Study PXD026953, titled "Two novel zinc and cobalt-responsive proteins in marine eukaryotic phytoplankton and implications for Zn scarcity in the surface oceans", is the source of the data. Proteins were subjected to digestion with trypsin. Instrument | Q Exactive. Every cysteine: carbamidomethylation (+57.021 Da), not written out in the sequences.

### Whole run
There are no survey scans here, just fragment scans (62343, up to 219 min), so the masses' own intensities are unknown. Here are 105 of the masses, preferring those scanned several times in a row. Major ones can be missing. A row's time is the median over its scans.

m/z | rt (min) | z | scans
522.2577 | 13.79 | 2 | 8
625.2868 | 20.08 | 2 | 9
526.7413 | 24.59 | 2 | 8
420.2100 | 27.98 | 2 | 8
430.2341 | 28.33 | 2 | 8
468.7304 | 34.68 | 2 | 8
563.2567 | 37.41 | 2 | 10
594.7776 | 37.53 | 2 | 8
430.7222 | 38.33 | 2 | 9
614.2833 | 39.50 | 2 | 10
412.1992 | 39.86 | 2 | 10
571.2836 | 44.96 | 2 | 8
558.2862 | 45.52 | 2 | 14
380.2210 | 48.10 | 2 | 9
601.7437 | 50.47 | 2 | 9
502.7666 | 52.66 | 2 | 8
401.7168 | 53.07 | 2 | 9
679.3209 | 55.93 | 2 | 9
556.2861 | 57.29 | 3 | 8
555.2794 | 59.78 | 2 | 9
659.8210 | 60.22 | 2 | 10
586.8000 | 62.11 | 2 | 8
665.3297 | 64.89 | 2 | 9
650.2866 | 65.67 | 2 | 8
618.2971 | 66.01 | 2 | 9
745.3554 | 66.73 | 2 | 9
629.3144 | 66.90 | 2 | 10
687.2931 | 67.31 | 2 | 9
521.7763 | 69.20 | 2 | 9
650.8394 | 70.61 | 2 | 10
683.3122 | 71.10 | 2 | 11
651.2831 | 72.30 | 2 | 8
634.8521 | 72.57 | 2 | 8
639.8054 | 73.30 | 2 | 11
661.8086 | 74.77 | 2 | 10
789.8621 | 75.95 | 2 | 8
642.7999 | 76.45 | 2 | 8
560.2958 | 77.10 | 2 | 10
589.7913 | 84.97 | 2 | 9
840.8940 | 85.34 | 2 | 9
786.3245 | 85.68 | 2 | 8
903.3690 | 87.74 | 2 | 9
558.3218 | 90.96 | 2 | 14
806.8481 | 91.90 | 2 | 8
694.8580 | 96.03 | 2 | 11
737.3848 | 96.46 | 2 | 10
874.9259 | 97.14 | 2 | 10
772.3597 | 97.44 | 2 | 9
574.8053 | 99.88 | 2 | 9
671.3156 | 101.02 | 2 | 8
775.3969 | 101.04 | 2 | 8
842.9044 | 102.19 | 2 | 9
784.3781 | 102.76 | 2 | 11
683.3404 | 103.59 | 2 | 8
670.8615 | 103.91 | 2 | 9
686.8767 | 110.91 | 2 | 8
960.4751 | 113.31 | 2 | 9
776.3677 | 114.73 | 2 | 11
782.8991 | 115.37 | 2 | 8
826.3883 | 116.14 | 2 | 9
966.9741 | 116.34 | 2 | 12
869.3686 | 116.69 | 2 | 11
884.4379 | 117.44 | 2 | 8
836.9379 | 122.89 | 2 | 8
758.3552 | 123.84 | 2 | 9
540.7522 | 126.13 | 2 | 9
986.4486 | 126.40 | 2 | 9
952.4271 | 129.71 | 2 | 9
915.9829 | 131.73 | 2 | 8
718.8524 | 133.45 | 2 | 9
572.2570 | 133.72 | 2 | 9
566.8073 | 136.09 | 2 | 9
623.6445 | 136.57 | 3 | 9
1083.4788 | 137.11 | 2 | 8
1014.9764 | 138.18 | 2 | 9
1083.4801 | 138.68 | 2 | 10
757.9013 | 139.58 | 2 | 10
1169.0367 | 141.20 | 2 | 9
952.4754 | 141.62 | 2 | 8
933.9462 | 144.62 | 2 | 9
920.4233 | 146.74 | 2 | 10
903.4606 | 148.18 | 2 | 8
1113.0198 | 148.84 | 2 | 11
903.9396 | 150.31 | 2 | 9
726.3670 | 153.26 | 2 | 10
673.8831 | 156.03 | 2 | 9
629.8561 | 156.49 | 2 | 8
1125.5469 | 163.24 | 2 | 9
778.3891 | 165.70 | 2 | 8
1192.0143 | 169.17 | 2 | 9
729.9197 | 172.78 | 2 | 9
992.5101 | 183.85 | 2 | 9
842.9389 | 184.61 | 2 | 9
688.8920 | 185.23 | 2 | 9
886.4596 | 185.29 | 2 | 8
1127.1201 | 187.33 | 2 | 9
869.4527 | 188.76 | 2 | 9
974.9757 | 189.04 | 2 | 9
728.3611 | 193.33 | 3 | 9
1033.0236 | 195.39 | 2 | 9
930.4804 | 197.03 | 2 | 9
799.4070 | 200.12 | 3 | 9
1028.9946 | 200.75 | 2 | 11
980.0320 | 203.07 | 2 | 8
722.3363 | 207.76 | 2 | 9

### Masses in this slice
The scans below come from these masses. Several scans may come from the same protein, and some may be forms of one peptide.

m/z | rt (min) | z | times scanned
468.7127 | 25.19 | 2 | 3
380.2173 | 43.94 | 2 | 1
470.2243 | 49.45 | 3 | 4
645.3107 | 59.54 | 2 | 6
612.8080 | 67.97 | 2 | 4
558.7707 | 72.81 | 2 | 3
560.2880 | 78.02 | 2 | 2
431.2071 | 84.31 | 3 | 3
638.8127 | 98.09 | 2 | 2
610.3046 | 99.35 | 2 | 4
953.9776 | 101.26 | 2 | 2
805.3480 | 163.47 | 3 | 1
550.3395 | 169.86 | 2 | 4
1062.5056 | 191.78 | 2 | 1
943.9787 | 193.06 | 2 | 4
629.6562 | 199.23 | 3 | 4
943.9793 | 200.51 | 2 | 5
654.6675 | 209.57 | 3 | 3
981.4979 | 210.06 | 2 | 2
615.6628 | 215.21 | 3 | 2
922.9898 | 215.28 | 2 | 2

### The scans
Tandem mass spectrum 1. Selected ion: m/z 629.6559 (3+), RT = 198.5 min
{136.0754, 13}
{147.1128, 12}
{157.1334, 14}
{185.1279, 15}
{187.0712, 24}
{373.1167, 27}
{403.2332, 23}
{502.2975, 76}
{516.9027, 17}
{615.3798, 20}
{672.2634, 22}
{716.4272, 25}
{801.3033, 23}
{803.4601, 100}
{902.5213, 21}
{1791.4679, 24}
What it could be: {"LAPDCIGEEVSTLVNAAK": "90%"}
Protein: Phosphoglycerate kinase (THAPS_270304, B5YN92, Thalassiosira pseudonana)
Assigned peaks:
y1: 147.1128
a2: 157.1334
b2: 185.1279
int GE: 187.0712
int PDC: 373.1167
y4: 403.2332
y5: 502.2975
y6: 615.3798
int PDCIGE: 672.2634
y7: 716.4272
y8: 803.4601
y9: 902.5213

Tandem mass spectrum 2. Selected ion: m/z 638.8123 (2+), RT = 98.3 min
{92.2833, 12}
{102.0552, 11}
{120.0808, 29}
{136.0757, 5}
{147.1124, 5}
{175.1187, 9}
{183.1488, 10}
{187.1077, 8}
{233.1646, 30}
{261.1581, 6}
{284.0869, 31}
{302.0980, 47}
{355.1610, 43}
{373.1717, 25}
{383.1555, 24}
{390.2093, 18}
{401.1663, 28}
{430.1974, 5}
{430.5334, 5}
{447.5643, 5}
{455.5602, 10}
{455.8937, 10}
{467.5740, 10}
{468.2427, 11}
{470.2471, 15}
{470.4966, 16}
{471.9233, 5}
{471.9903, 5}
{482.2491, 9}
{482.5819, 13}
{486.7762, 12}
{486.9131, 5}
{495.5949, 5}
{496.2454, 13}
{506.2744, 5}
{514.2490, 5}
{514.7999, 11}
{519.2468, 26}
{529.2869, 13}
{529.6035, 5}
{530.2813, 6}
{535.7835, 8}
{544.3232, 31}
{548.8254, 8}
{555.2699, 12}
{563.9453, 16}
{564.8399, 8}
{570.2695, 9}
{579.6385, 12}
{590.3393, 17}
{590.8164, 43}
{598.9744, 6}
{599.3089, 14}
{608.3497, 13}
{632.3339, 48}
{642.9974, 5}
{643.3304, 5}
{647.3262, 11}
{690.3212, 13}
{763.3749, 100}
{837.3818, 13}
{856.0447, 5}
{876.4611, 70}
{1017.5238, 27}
What it could be: {"EGDVIMLENTR": "99%"}
Protein: Phosphoglycerate kinase (THAPS_270304, B5YN92, Thalassiosira pseudonana)
Assigned peaks:
a1: 102.0552
y1: 175.1187
b3-H2O: 284.0869
b3: 302.0980
a4: 373.1717
b4-H2O: 383.1555
y3: 390.2093
b4: 401.1663
b5: 514.2490
y4: 519.2468
y5: 632.3339
y6: 763.3749
y7: 876.4611

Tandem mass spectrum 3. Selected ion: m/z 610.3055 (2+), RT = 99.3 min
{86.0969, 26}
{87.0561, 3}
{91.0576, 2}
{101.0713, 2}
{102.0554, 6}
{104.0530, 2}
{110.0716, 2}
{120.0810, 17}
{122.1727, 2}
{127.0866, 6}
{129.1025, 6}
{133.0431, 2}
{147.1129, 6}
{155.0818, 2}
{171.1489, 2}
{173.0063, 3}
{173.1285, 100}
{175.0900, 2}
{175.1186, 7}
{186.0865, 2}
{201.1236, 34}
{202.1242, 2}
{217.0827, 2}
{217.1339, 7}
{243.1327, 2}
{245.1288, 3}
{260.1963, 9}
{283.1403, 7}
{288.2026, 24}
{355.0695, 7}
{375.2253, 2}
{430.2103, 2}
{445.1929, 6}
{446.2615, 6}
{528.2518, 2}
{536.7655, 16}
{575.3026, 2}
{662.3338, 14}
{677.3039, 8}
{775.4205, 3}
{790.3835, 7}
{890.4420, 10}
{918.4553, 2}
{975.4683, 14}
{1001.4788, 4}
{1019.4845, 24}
What it could be: {"SIEDLSEADLK": "99%"}
Protein: Phosphoglycerate kinase (THAPS_270304, B5YN92, Thalassiosira pseudonana)
Assigned peaks:
imm. L/I: 86.0969
imm. E: 102.0554
y1-H2O: 129.1025
y1: 147.1129
a2: 173.1285
b2: 201.1236
int SE: 217.0827
int IE: 243.1327
y2: 260.1963
y3: 375.2253
b4: 445.1929
y4: 446.2615
y5: 575.3026
y6: 662.3338
y7: 775.4205
y8: 890.4420
y9-H2O: 1001.4788
y9: 1019.4845
Probably co-isolated: FPGQLNCDLR, charge 2, m/z 610.30; its peaks: y1 175.1186, b2 245.1288, y2 288.2026, b4 430.2103, y5 677.3039, y6 790.3835, y8 975.4683

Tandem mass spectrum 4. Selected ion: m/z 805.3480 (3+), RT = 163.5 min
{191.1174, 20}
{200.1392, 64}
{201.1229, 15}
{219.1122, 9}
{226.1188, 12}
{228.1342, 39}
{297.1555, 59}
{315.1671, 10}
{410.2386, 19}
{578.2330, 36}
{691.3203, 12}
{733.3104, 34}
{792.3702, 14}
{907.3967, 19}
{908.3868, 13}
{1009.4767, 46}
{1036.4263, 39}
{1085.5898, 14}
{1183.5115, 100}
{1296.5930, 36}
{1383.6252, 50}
What it could be: unknown
A peptide near this m/z would explain some peaks: NLSIFEDTLGGCER, charge 2, m/z 805.88; its peaks: b2 228.1342, b3 315.1671, y5 578.2330, y6 691.3203, y7 792.3702, y8 907.3967, y10 1183.5115, y11 1296.5930, y12 1383.6252

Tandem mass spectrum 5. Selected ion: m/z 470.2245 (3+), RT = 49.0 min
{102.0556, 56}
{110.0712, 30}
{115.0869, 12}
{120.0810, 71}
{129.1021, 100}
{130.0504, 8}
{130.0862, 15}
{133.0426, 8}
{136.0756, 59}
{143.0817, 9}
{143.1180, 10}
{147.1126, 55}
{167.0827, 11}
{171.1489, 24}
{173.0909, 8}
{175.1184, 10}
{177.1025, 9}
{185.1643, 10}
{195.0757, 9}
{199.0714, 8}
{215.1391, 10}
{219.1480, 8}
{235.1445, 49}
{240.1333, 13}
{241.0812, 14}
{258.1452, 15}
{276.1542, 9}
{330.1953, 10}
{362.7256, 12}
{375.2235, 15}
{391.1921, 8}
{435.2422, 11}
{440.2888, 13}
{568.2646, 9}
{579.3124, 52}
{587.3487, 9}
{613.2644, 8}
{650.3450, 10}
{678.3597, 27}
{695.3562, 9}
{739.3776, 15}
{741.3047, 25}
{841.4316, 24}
What it could be: {"EEEKNEAGFVEK": "90%"}
Protein: Phosphoglycerate kinase (THAPS_270304, B5YN92, Thalassiosira pseudonana)
Assigned peaks:
a1: 102.0556
imm. F: 120.0810
y1-H2O: 129.1021
y1-NH3: 130.0862
y1: 147.1126
b2-H2O: 241.0812
y2-H2O: 258.1452
y2: 276.1542
y3: 375.2235
y5: 579.3124
y6: 650.3450
b6-H2O: 741.3047

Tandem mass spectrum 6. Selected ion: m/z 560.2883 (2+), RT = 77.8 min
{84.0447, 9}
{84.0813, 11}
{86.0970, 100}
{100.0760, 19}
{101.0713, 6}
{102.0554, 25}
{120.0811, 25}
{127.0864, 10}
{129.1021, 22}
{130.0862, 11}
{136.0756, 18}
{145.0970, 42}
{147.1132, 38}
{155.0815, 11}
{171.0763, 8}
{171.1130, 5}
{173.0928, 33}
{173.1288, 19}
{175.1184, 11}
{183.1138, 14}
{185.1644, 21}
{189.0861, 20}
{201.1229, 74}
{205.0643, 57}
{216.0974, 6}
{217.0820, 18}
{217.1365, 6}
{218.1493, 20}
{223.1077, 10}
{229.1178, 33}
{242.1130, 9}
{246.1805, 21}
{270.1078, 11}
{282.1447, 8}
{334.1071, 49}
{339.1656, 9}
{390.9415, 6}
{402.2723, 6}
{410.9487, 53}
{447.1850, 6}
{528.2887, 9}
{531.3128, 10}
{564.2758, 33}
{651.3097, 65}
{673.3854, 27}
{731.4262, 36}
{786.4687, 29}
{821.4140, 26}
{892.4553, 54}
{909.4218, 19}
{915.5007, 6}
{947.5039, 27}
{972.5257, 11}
What it could be: {"M(ox)GELLGQEVK": "99%"}
Protein: Phosphoglycerate kinase (THAPS_270304, B5YN92, Thalassiosira pseudonana)
Assigned peaks:
imm. E-H2O: 84.0447
imm. K-NH3: 84.0813
imm. L/I: 86.0970
imm. Q: 101.0713
imm. E: 102.0554
y1-H2O: 129.1021
y1-NH3: 130.0862
y1: 147.1132
b2: 205.0643
y2: 246.1805
b3-CH4SO: 270.1078
b3: 334.1071
b4: 447.1850
precursor-CH4SO^2+: 528.2887
y6: 673.3854
y7: 786.4687
y8: 915.5007
y9: 972.5257

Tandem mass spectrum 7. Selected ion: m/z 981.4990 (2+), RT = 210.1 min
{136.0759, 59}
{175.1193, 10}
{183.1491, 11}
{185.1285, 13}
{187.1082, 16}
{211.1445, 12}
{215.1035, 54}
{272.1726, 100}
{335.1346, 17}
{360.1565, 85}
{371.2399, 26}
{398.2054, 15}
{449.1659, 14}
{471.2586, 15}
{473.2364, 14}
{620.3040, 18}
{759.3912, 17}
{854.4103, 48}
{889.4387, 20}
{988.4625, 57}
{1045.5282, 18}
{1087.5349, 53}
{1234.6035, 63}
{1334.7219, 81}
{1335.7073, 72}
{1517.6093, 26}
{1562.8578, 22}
What it could be: {"LAAPFDLFVNDAFGTAHR": "90%"}
Protein: Phosphoglycerate kinase (THAPS_270304, B5YN92, Thalassiosira pseudonana)
Assigned peaks:
y1: 175.1193
b2: 185.1285
int PFD: 360.1565
y7: 759.3912
y16^2+: 889.4387
y9: 988.4625
y10: 1087.5349
y11: 1234.6035

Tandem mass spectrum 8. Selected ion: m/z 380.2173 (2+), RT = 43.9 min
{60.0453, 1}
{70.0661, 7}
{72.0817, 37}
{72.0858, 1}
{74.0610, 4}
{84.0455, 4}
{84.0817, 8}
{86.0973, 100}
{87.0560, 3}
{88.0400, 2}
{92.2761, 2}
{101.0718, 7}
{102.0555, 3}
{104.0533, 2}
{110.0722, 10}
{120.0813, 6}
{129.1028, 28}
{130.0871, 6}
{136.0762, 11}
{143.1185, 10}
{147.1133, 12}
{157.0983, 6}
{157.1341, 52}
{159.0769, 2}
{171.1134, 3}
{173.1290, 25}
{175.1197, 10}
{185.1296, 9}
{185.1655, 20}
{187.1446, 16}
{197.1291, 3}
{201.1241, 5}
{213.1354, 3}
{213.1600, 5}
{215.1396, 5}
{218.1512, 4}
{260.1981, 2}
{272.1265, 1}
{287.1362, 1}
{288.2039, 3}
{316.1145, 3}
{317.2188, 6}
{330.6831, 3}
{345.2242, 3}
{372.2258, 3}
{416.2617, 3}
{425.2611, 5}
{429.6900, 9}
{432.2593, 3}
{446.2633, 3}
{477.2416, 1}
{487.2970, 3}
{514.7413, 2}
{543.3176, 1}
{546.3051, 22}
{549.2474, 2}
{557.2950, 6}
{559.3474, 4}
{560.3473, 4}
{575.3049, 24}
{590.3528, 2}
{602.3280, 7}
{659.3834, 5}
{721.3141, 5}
What it could be: {"AIEEGLK": "90%"}
Protein: Triosephosphate isomerase (TPI2, B5YLS7, Thalassiosira pseudonana)
Assigned peaks:
imm. E-H2O: 84.0455
imm. K-NH3: 84.0817
imm. L/I: 86.0973
imm. E: 102.0555
y1-H2O: 129.1028
y1-NH3: 130.0871
y1: 147.1133
a2: 157.1341
b2: 185.1296
y2: 260.1981
int EEG: 316.1145
y3: 317.2188
y4: 446.2633
y5-H2O: 557.2950
y5: 575.3049

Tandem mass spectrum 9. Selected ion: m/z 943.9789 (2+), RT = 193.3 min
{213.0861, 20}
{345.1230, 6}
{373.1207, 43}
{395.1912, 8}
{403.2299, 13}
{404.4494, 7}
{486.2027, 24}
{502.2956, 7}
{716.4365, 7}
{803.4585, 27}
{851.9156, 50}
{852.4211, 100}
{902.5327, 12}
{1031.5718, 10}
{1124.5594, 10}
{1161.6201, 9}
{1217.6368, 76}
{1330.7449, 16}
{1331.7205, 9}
The same neutral mass as scan 1, at another charge, but 5 min earlier. Recurring here: that scan's y4, y5, y7, y8 and y9.
What it could be: {"LAPDCIGEEVSTLVNAAK": "99%"}
Protein: Phosphoglycerate kinase (THAPS_270304, B5YN92, Thalassiosira pseudonana)
Assigned peaks:
int PD: 213.0861
int PDC: 373.1207
y4: 403.2299
int PDCI: 486.2027
y5: 502.2956
y7: 716.4365
y8: 803.4585
y16^2+: 851.9156
y16^2+ isotope: 852.4211
y9: 902.5327
y10: 1031.5718
y12: 1217.6368
y13: 1330.7449

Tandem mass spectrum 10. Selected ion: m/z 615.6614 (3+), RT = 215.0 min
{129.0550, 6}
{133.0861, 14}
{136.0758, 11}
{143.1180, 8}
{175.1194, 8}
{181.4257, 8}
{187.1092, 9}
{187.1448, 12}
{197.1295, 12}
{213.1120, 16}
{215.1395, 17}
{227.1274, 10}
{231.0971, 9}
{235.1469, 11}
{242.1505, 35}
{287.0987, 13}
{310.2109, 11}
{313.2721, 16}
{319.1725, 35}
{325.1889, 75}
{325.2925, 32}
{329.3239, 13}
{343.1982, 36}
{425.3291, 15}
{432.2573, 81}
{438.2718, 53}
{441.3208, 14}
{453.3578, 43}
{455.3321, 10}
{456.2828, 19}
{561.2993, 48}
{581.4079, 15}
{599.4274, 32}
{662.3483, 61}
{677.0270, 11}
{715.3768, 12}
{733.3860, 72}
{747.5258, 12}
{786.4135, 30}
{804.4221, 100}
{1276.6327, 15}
What it could be: {"GAITIIGGGDSVAATELSGR": "99%"}
Protein: Phosphoglycerate kinase (THAPS_270304, B5YN92, Thalassiosira pseudonana)
Assigned peaks:
y1: 175.1194
int SV: 187.1092
int IT-CO: 187.1448
int IT-H2O: 197.1295
int IT: 215.1395
int TE: 231.0971
b3: 242.1505
int GGGD: 287.0987
y3: 319.1725
b4-H2O: 325.1889
b4: 343.1982
y4: 432.2573
b5-H2O: 438.2718
b5: 456.2828
y5: 561.2993
y6: 662.3483
y7-H2O: 715.3768
y7: 733.3860
y8-H2O: 786.4135
y8: 804.4221

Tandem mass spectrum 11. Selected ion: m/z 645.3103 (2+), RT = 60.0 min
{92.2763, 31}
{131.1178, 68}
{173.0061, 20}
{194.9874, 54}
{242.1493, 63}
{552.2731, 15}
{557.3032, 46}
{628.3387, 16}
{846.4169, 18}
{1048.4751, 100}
What it could be: {"LQSDSMAPVGER": "90%"}
Protein: Oxoglutarate/malate translocator (THAPSDRAFT_26366, B8C9Q9, Thalassiosira pseudonana)
Assigned peaks:
b2: 242.1493
y5: 557.3032
y6: 628.3387
y8: 846.4169
y10: 1048.4751

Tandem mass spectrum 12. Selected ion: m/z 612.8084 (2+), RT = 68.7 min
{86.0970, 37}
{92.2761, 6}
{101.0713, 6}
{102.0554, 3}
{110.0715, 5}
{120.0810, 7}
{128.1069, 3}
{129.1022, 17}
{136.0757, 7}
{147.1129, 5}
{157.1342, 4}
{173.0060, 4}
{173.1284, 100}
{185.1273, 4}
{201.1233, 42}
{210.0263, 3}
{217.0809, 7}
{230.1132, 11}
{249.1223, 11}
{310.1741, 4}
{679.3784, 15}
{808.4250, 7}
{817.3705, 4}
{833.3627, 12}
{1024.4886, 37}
What it could be: {"TVSEEGAGALYK": "90%"}
Protein: Oxoglutarate/malate translocator (THAPSDRAFT_26366, B8C9Q9, Thalassiosira pseudonana)
Assigned peaks:
imm. L/I: 86.0970
imm. E: 102.0554
y1-H2O: 129.1022
imm. Y: 136.0757
y1: 147.1129
int AL-CO: 157.1342
a2: 173.1284
int AL: 185.1273
b2: 201.1233
int SE: 217.0809
y2: 310.1741
y7: 679.3784
y8: 808.4250
y10: 1024.4886

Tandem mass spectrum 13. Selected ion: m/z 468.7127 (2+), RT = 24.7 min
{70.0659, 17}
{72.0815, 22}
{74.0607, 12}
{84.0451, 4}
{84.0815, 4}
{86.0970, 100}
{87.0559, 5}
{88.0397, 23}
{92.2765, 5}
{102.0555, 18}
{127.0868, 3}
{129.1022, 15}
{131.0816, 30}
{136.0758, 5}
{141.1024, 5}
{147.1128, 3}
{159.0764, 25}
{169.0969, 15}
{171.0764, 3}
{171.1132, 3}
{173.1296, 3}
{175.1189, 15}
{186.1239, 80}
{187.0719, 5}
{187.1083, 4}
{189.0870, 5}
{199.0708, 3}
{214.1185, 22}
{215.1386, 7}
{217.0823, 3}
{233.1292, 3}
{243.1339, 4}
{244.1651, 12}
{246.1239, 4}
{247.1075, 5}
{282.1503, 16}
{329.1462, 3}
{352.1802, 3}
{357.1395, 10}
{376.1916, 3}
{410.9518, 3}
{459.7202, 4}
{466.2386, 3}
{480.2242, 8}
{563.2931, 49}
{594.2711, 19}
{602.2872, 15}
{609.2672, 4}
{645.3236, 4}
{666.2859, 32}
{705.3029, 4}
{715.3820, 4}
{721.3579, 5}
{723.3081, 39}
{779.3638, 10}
What it could be: unassigned

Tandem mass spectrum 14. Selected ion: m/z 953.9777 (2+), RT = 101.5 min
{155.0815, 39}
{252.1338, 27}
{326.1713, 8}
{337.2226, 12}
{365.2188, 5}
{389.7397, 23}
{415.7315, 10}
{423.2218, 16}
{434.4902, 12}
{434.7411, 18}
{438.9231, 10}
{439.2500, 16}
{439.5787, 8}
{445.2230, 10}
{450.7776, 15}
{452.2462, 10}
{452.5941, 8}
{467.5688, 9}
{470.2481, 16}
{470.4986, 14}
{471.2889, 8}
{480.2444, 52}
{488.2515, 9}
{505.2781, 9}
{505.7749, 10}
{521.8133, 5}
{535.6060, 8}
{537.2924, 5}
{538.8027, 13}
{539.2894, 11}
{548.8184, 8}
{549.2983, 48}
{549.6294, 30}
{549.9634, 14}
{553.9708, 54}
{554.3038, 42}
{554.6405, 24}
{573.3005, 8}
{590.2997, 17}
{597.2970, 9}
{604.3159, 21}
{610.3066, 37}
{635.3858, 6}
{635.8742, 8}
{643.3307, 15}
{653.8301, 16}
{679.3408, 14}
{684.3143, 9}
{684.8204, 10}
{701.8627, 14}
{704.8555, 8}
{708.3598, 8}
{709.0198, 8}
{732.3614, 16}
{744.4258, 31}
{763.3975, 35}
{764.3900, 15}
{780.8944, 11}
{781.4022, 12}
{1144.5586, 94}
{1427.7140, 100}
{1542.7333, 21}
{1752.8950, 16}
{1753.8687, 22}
What it could be: {"GPPIDPSVPVTDQVGEGSR": "90%"}
Protein: Uncharacterized protein (THAPSDRAFT_4819, B8C0D8, Thalassiosira pseudonana)
Assigned peaks:
b2: 155.0815
b3: 252.1338
int PID: 326.1713
a4: 337.2226
b4: 365.2188
int PPID: 423.2218
b5: 480.2444
y7: 732.3614
b8: 763.3975
y11: 1144.5586
y14: 1427.7140
y15: 1542.7333

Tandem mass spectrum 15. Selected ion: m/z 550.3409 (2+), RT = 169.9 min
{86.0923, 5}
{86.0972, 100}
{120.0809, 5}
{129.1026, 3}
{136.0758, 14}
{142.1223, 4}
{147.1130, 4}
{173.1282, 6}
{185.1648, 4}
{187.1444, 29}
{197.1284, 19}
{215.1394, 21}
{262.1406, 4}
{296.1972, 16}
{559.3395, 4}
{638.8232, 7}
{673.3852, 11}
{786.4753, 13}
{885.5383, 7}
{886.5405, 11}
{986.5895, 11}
What it could be: {"ITVLNALLDK": "99%"}
Protein: Phosphoglycerate kinase (THAPS_270304, B5YN92, Thalassiosira pseudonana)
Assigned peaks:
imm. L/I: 86.0972
y1-H2O: 129.1026
y1: 147.1130
a2: 187.1444
b2-H2O: 197.1284
b2: 215.1394
y2: 262.1406
b3-H2O: 296.1972
y5: 559.3395
y6: 673.3852
y7: 786.4753
y8: 885.5383
y9: 986.5895

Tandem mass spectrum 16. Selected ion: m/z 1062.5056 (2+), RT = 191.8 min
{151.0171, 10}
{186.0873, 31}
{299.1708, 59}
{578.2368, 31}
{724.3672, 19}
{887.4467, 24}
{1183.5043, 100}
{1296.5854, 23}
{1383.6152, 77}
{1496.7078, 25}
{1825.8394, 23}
What it could be: {"NAINTNLSIFEDTLGGCER": "90%"}
Protein: Uncharacterized protein (THAPSDRAFT_4819, B8C0D8, Thalassiosira pseudonana)
Assigned peaks:
b2: 186.0873
b3: 299.1708
y5: 578.2368
b7-NH3: 724.3672
y10: 1183.5043
y11: 1296.5854
y12: 1383.6152
y13: 1496.7078
y16: 1825.8394

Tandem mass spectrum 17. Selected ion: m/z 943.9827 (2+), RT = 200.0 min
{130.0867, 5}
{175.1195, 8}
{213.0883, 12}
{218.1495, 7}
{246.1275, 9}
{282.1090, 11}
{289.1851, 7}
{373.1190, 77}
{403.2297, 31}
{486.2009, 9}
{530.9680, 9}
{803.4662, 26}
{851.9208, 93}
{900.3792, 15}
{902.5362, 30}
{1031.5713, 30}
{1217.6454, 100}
Same neutral mass as scan 1, at another charge, but 2 min later. The peaks in common include scan 1's y4, y8 and y9.
What it could be: {"LAPDCIGEEVSTLVNAAK": "90%"}
Protein: Phosphoglycerate kinase (THAPS_270304, B5YN92, Thalassiosira pseudonana)
Assigned peaks:
y1-NH3: 130.0867
int PD: 213.0883
y2: 218.1495
y3: 289.1851
int PDC: 373.1190
y4: 403.2297
int PDCI: 486.2009
y8: 803.4662
y16^2+: 851.9208
y9: 902.5362
y10: 1031.5713
y12: 1217.6454

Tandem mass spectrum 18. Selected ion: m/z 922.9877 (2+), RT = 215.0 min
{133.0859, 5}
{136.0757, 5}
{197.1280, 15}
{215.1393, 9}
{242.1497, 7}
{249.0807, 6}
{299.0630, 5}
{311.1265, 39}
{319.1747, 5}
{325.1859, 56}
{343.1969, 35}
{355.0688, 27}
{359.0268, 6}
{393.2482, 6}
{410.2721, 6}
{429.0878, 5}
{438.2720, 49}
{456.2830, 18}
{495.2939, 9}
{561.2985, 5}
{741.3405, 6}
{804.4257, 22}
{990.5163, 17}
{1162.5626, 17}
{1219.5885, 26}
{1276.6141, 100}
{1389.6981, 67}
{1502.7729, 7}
Same neutral mass as scan 10, at another charge and at about the same time. Recurring here: that scan's b3, b4, b5, y3, y5 and y8.
What it could be: {"GAITIIGGGDSVAATELSGR": "99%"}
Protein: Phosphoglycerate kinase (THAPS_270304, B5YN92, Thalassiosira pseudonana)
Assigned peaks:
int IT-H2O: 197.1280
int IT: 215.1393
b3: 242.1497
y3: 319.1747
b4-H2O: 325.1859
b4: 343.1969
b5-H2O: 438.2720
b5: 456.2830
y5: 561.2985
y8: 804.4257
y10: 990.5163
y12: 1162.5626
y13: 1219.5885
y14: 1276.6141
y15: 1389.6981
y16: 1502.7729

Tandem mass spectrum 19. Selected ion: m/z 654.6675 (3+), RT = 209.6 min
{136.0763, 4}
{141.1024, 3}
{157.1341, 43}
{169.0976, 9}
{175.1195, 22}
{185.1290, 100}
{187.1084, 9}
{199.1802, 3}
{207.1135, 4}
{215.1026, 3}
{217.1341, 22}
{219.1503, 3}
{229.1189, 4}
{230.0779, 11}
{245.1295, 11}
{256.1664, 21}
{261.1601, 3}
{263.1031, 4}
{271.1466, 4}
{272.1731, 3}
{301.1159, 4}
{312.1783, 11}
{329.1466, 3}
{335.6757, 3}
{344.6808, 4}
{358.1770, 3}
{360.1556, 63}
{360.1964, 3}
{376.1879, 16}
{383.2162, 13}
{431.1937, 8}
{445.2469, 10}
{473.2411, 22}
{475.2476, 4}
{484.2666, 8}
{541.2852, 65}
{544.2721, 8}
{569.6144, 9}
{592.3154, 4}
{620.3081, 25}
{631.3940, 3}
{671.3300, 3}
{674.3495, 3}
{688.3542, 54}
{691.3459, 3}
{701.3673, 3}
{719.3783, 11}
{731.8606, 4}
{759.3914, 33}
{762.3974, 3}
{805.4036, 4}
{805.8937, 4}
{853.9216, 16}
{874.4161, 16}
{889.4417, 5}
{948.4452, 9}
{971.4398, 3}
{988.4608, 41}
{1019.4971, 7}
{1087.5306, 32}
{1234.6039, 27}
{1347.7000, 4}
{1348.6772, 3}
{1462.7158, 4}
Same neutral mass as scan 7, in a different charge state. The peaks in common include scan 7's b2, y1, y7, y9, y10, y11 and y16^2+.
What it could be: {"LAAPFDLFVNDAFGTAHR": "99%"}
Protein: Phosphoglycerate kinase (THAPS_270304, B5YN92, Thalassiosira pseudonana)
Assigned peaks:
int AP-CO: 141.1024
a2: 157.1341
int AP: 169.0976
y1: 175.1195
b2: 185.1290
int PF-CO: 217.1341
int DL: 229.1189
int ND: 230.0779
int PF: 245.1295
b3: 256.1664
int LF: 261.1601
int FD: 263.1031
y5^2+: 271.1466
int NDA: 301.1159
y2: 312.1783
int VND: 329.1466
y6-H2O^2+: 335.6757
y6^2+: 344.6808
int PFD: 360.1556
int FDL: 376.1879
y3: 383.2162
int APFD: 431.1937
int PFDL: 473.2411
y4: 484.2666
y5: 541.2852
y10^2+: 544.2721
y15^3+: 569.6144
int PFDLF: 620.3081
y6-NH3: 671.3300
y12^2+: 674.3495
y6: 688.3542
int PFDLFV: 719.3783
y13^2+: 731.8606
y7: 759.3914
y15^2+: 853.9216
y8: 874.4161
y16^2+: 889.4417
y9-NH3: 971.4398
y9: 988.4608
y10: 1087.5306
y11: 1234.6039
y13: 1462.7158

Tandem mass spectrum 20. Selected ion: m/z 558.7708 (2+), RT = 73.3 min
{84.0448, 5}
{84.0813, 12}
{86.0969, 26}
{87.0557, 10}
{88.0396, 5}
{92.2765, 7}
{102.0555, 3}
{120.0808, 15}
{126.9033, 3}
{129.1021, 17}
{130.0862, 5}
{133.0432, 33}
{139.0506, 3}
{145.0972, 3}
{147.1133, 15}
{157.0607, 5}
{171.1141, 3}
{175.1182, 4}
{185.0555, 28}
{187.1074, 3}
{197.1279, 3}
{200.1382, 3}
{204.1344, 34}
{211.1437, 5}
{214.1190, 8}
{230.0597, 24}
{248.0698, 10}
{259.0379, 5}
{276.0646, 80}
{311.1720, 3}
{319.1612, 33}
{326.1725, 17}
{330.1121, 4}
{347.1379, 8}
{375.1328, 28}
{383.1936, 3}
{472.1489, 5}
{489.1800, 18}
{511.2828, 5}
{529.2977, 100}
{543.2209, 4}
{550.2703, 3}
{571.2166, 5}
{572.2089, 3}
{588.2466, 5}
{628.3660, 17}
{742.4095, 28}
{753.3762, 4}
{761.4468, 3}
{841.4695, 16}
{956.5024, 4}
What it could be: {"CDVNVPLDGK": "99%"}
Protein: Phosphoglycerate kinase (THAPS_270304, B5YN92, Thalassiosira pseudonana)
Assigned peaks:
imm. K-NH3: 84.0813
imm. L/I: 86.0969
imm. N: 87.0557
imm. D: 88.0396
y1-H2O: 129.1021
y1-NH3: 130.0862
a1: 133.0432
y1: 147.1133
y2-NH3: 187.1074
int VP: 197.1279
y2: 204.1344
int PL: 211.1437
int VN: 214.1190
a2: 248.0698
b2: 276.0646
int NVP: 311.1720
y3: 319.1612
int PLD: 326.1725
a3: 347.1379
b3: 375.1328
int PLDG: 383.1936
b4-NH3: 472.1489
b4: 489.1800
y5-H2O: 511.2828
y5: 529.2977
b5-NH3: 571.2166
b5: 588.2466
y6: 628.3660
y7: 742.4095
y8: 841.4695
y9: 956.5024

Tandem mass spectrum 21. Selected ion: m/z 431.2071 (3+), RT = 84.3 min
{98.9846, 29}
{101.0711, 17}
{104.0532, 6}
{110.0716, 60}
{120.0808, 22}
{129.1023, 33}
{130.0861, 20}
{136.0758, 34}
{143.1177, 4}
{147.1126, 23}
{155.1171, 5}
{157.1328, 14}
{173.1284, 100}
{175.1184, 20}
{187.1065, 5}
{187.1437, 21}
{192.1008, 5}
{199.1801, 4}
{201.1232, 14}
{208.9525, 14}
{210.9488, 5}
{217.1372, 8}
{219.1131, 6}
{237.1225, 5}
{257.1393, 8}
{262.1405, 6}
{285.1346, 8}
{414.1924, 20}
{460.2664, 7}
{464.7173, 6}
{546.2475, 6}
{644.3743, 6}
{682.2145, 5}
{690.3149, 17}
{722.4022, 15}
What it could be: {"TVYTHDDWVR": "99%"}
Protein: Uncharacterized protein (THAPSDRAFT_4819, B8C0D8, Thalassiosira pseudonana)
Assigned peaks:
imm. H: 110.0716
imm. Y: 136.0758
a2: 173.1284
y1: 175.1184
b2: 201.1232
y6^2+: 414.1924
y3: 460.2664
y7^2+: 464.7173
y8^2+: 546.2475
y5: 690.3149

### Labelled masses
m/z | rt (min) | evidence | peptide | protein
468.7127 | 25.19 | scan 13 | unassigned | -
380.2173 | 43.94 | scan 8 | AIEEGLK | TPI2
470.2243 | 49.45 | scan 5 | EEEKNEAGFVEK | Phosphoglycerate kinase (B5YN92)
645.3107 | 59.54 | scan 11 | LQSDSMAPVGER | Oxoglutarate/malate translocator (B8C9Q9)
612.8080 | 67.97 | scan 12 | TVSEEGAGALYK | Oxoglutarate/malate translocator (B8C9Q9)
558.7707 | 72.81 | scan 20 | CDVNVPLDGK | Phosphoglycerate kinase (B5YN92)
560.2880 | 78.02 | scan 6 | M(ox)GELLGQEVK | Phosphoglycerate kinase (B5YN92)
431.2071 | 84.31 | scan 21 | TVYTHDDWVR | Uncharacterized protein (B8C0D8)
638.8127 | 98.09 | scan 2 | EGDVIMLENTR | Phosphoglycerate kinase (B5YN92)
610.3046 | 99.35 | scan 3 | SIEDLSEADLK | Phosphoglycerate kinase (B5YN92)
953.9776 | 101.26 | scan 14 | GPPIDPSVPVTDQVGEGSR | Uncharacterized protein (B8C0D8)
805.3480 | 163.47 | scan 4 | unassigned | -
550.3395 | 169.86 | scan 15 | ITVLNALLDK | Phosphoglycerate kinase (B5YN92)
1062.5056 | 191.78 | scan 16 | NAINTNLSIFEDTLGGCER | Uncharacterized protein (B8C0D8)
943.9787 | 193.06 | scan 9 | LAPDCIGEEVSTLVNAAK | Phosphoglycerate kinase (B5YN92)
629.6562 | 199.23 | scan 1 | LAPDCIGEEVSTLVNAAK | Phosphoglycerate kinase (B5YN92)
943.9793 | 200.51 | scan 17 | LAPDCIGEEVSTLVNAAK | Phosphoglycerate kinase (B5YN92)
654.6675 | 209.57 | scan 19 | LAAPFDLFVNDAFGTAHR | Phosphoglycerate kinase (B5YN92)
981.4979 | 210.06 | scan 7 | LAAPFDLFVNDAFGTAHR | Phosphoglycerate kinase (B5YN92)
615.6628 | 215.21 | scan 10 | GAITIIGGGDSVAATELSGR | Phosphoglycerate kinase (B5YN92)
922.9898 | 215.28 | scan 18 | GAITIIGGGDSVAATELSGR | Phosphoglycerate kinase (B5YN92)

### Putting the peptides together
- Scans 1, 2, 3, 5, 6, 7, 9, 10, 15, 17, 18, 19 and 20: 9 peptides of Phosphoglycerate kinase (THAPS_270304, B5YN92, Thalassiosira pseudonana). These scans cover residues 45-55, 63-72, 123-161, 165-194, 246-255 and 390-409 of its 441 residues.
- Scans 11 and 12: 2 peptides of Oxoglutarate/malate translocator (THAPSDRAFT_26366, B8C9Q9, Thalassiosira pseudonana). These scans cover residues 137-148 and 161-172 of its 311 residues.
- Scans 14, 16 and 21: 3 peptides of Uncharacterized protein (THAPSDRAFT_4819, B8C0D8, Thalassiosira pseudonana). These scans cover residues 2-20, 25-34 and 259-277 of its 390 residues.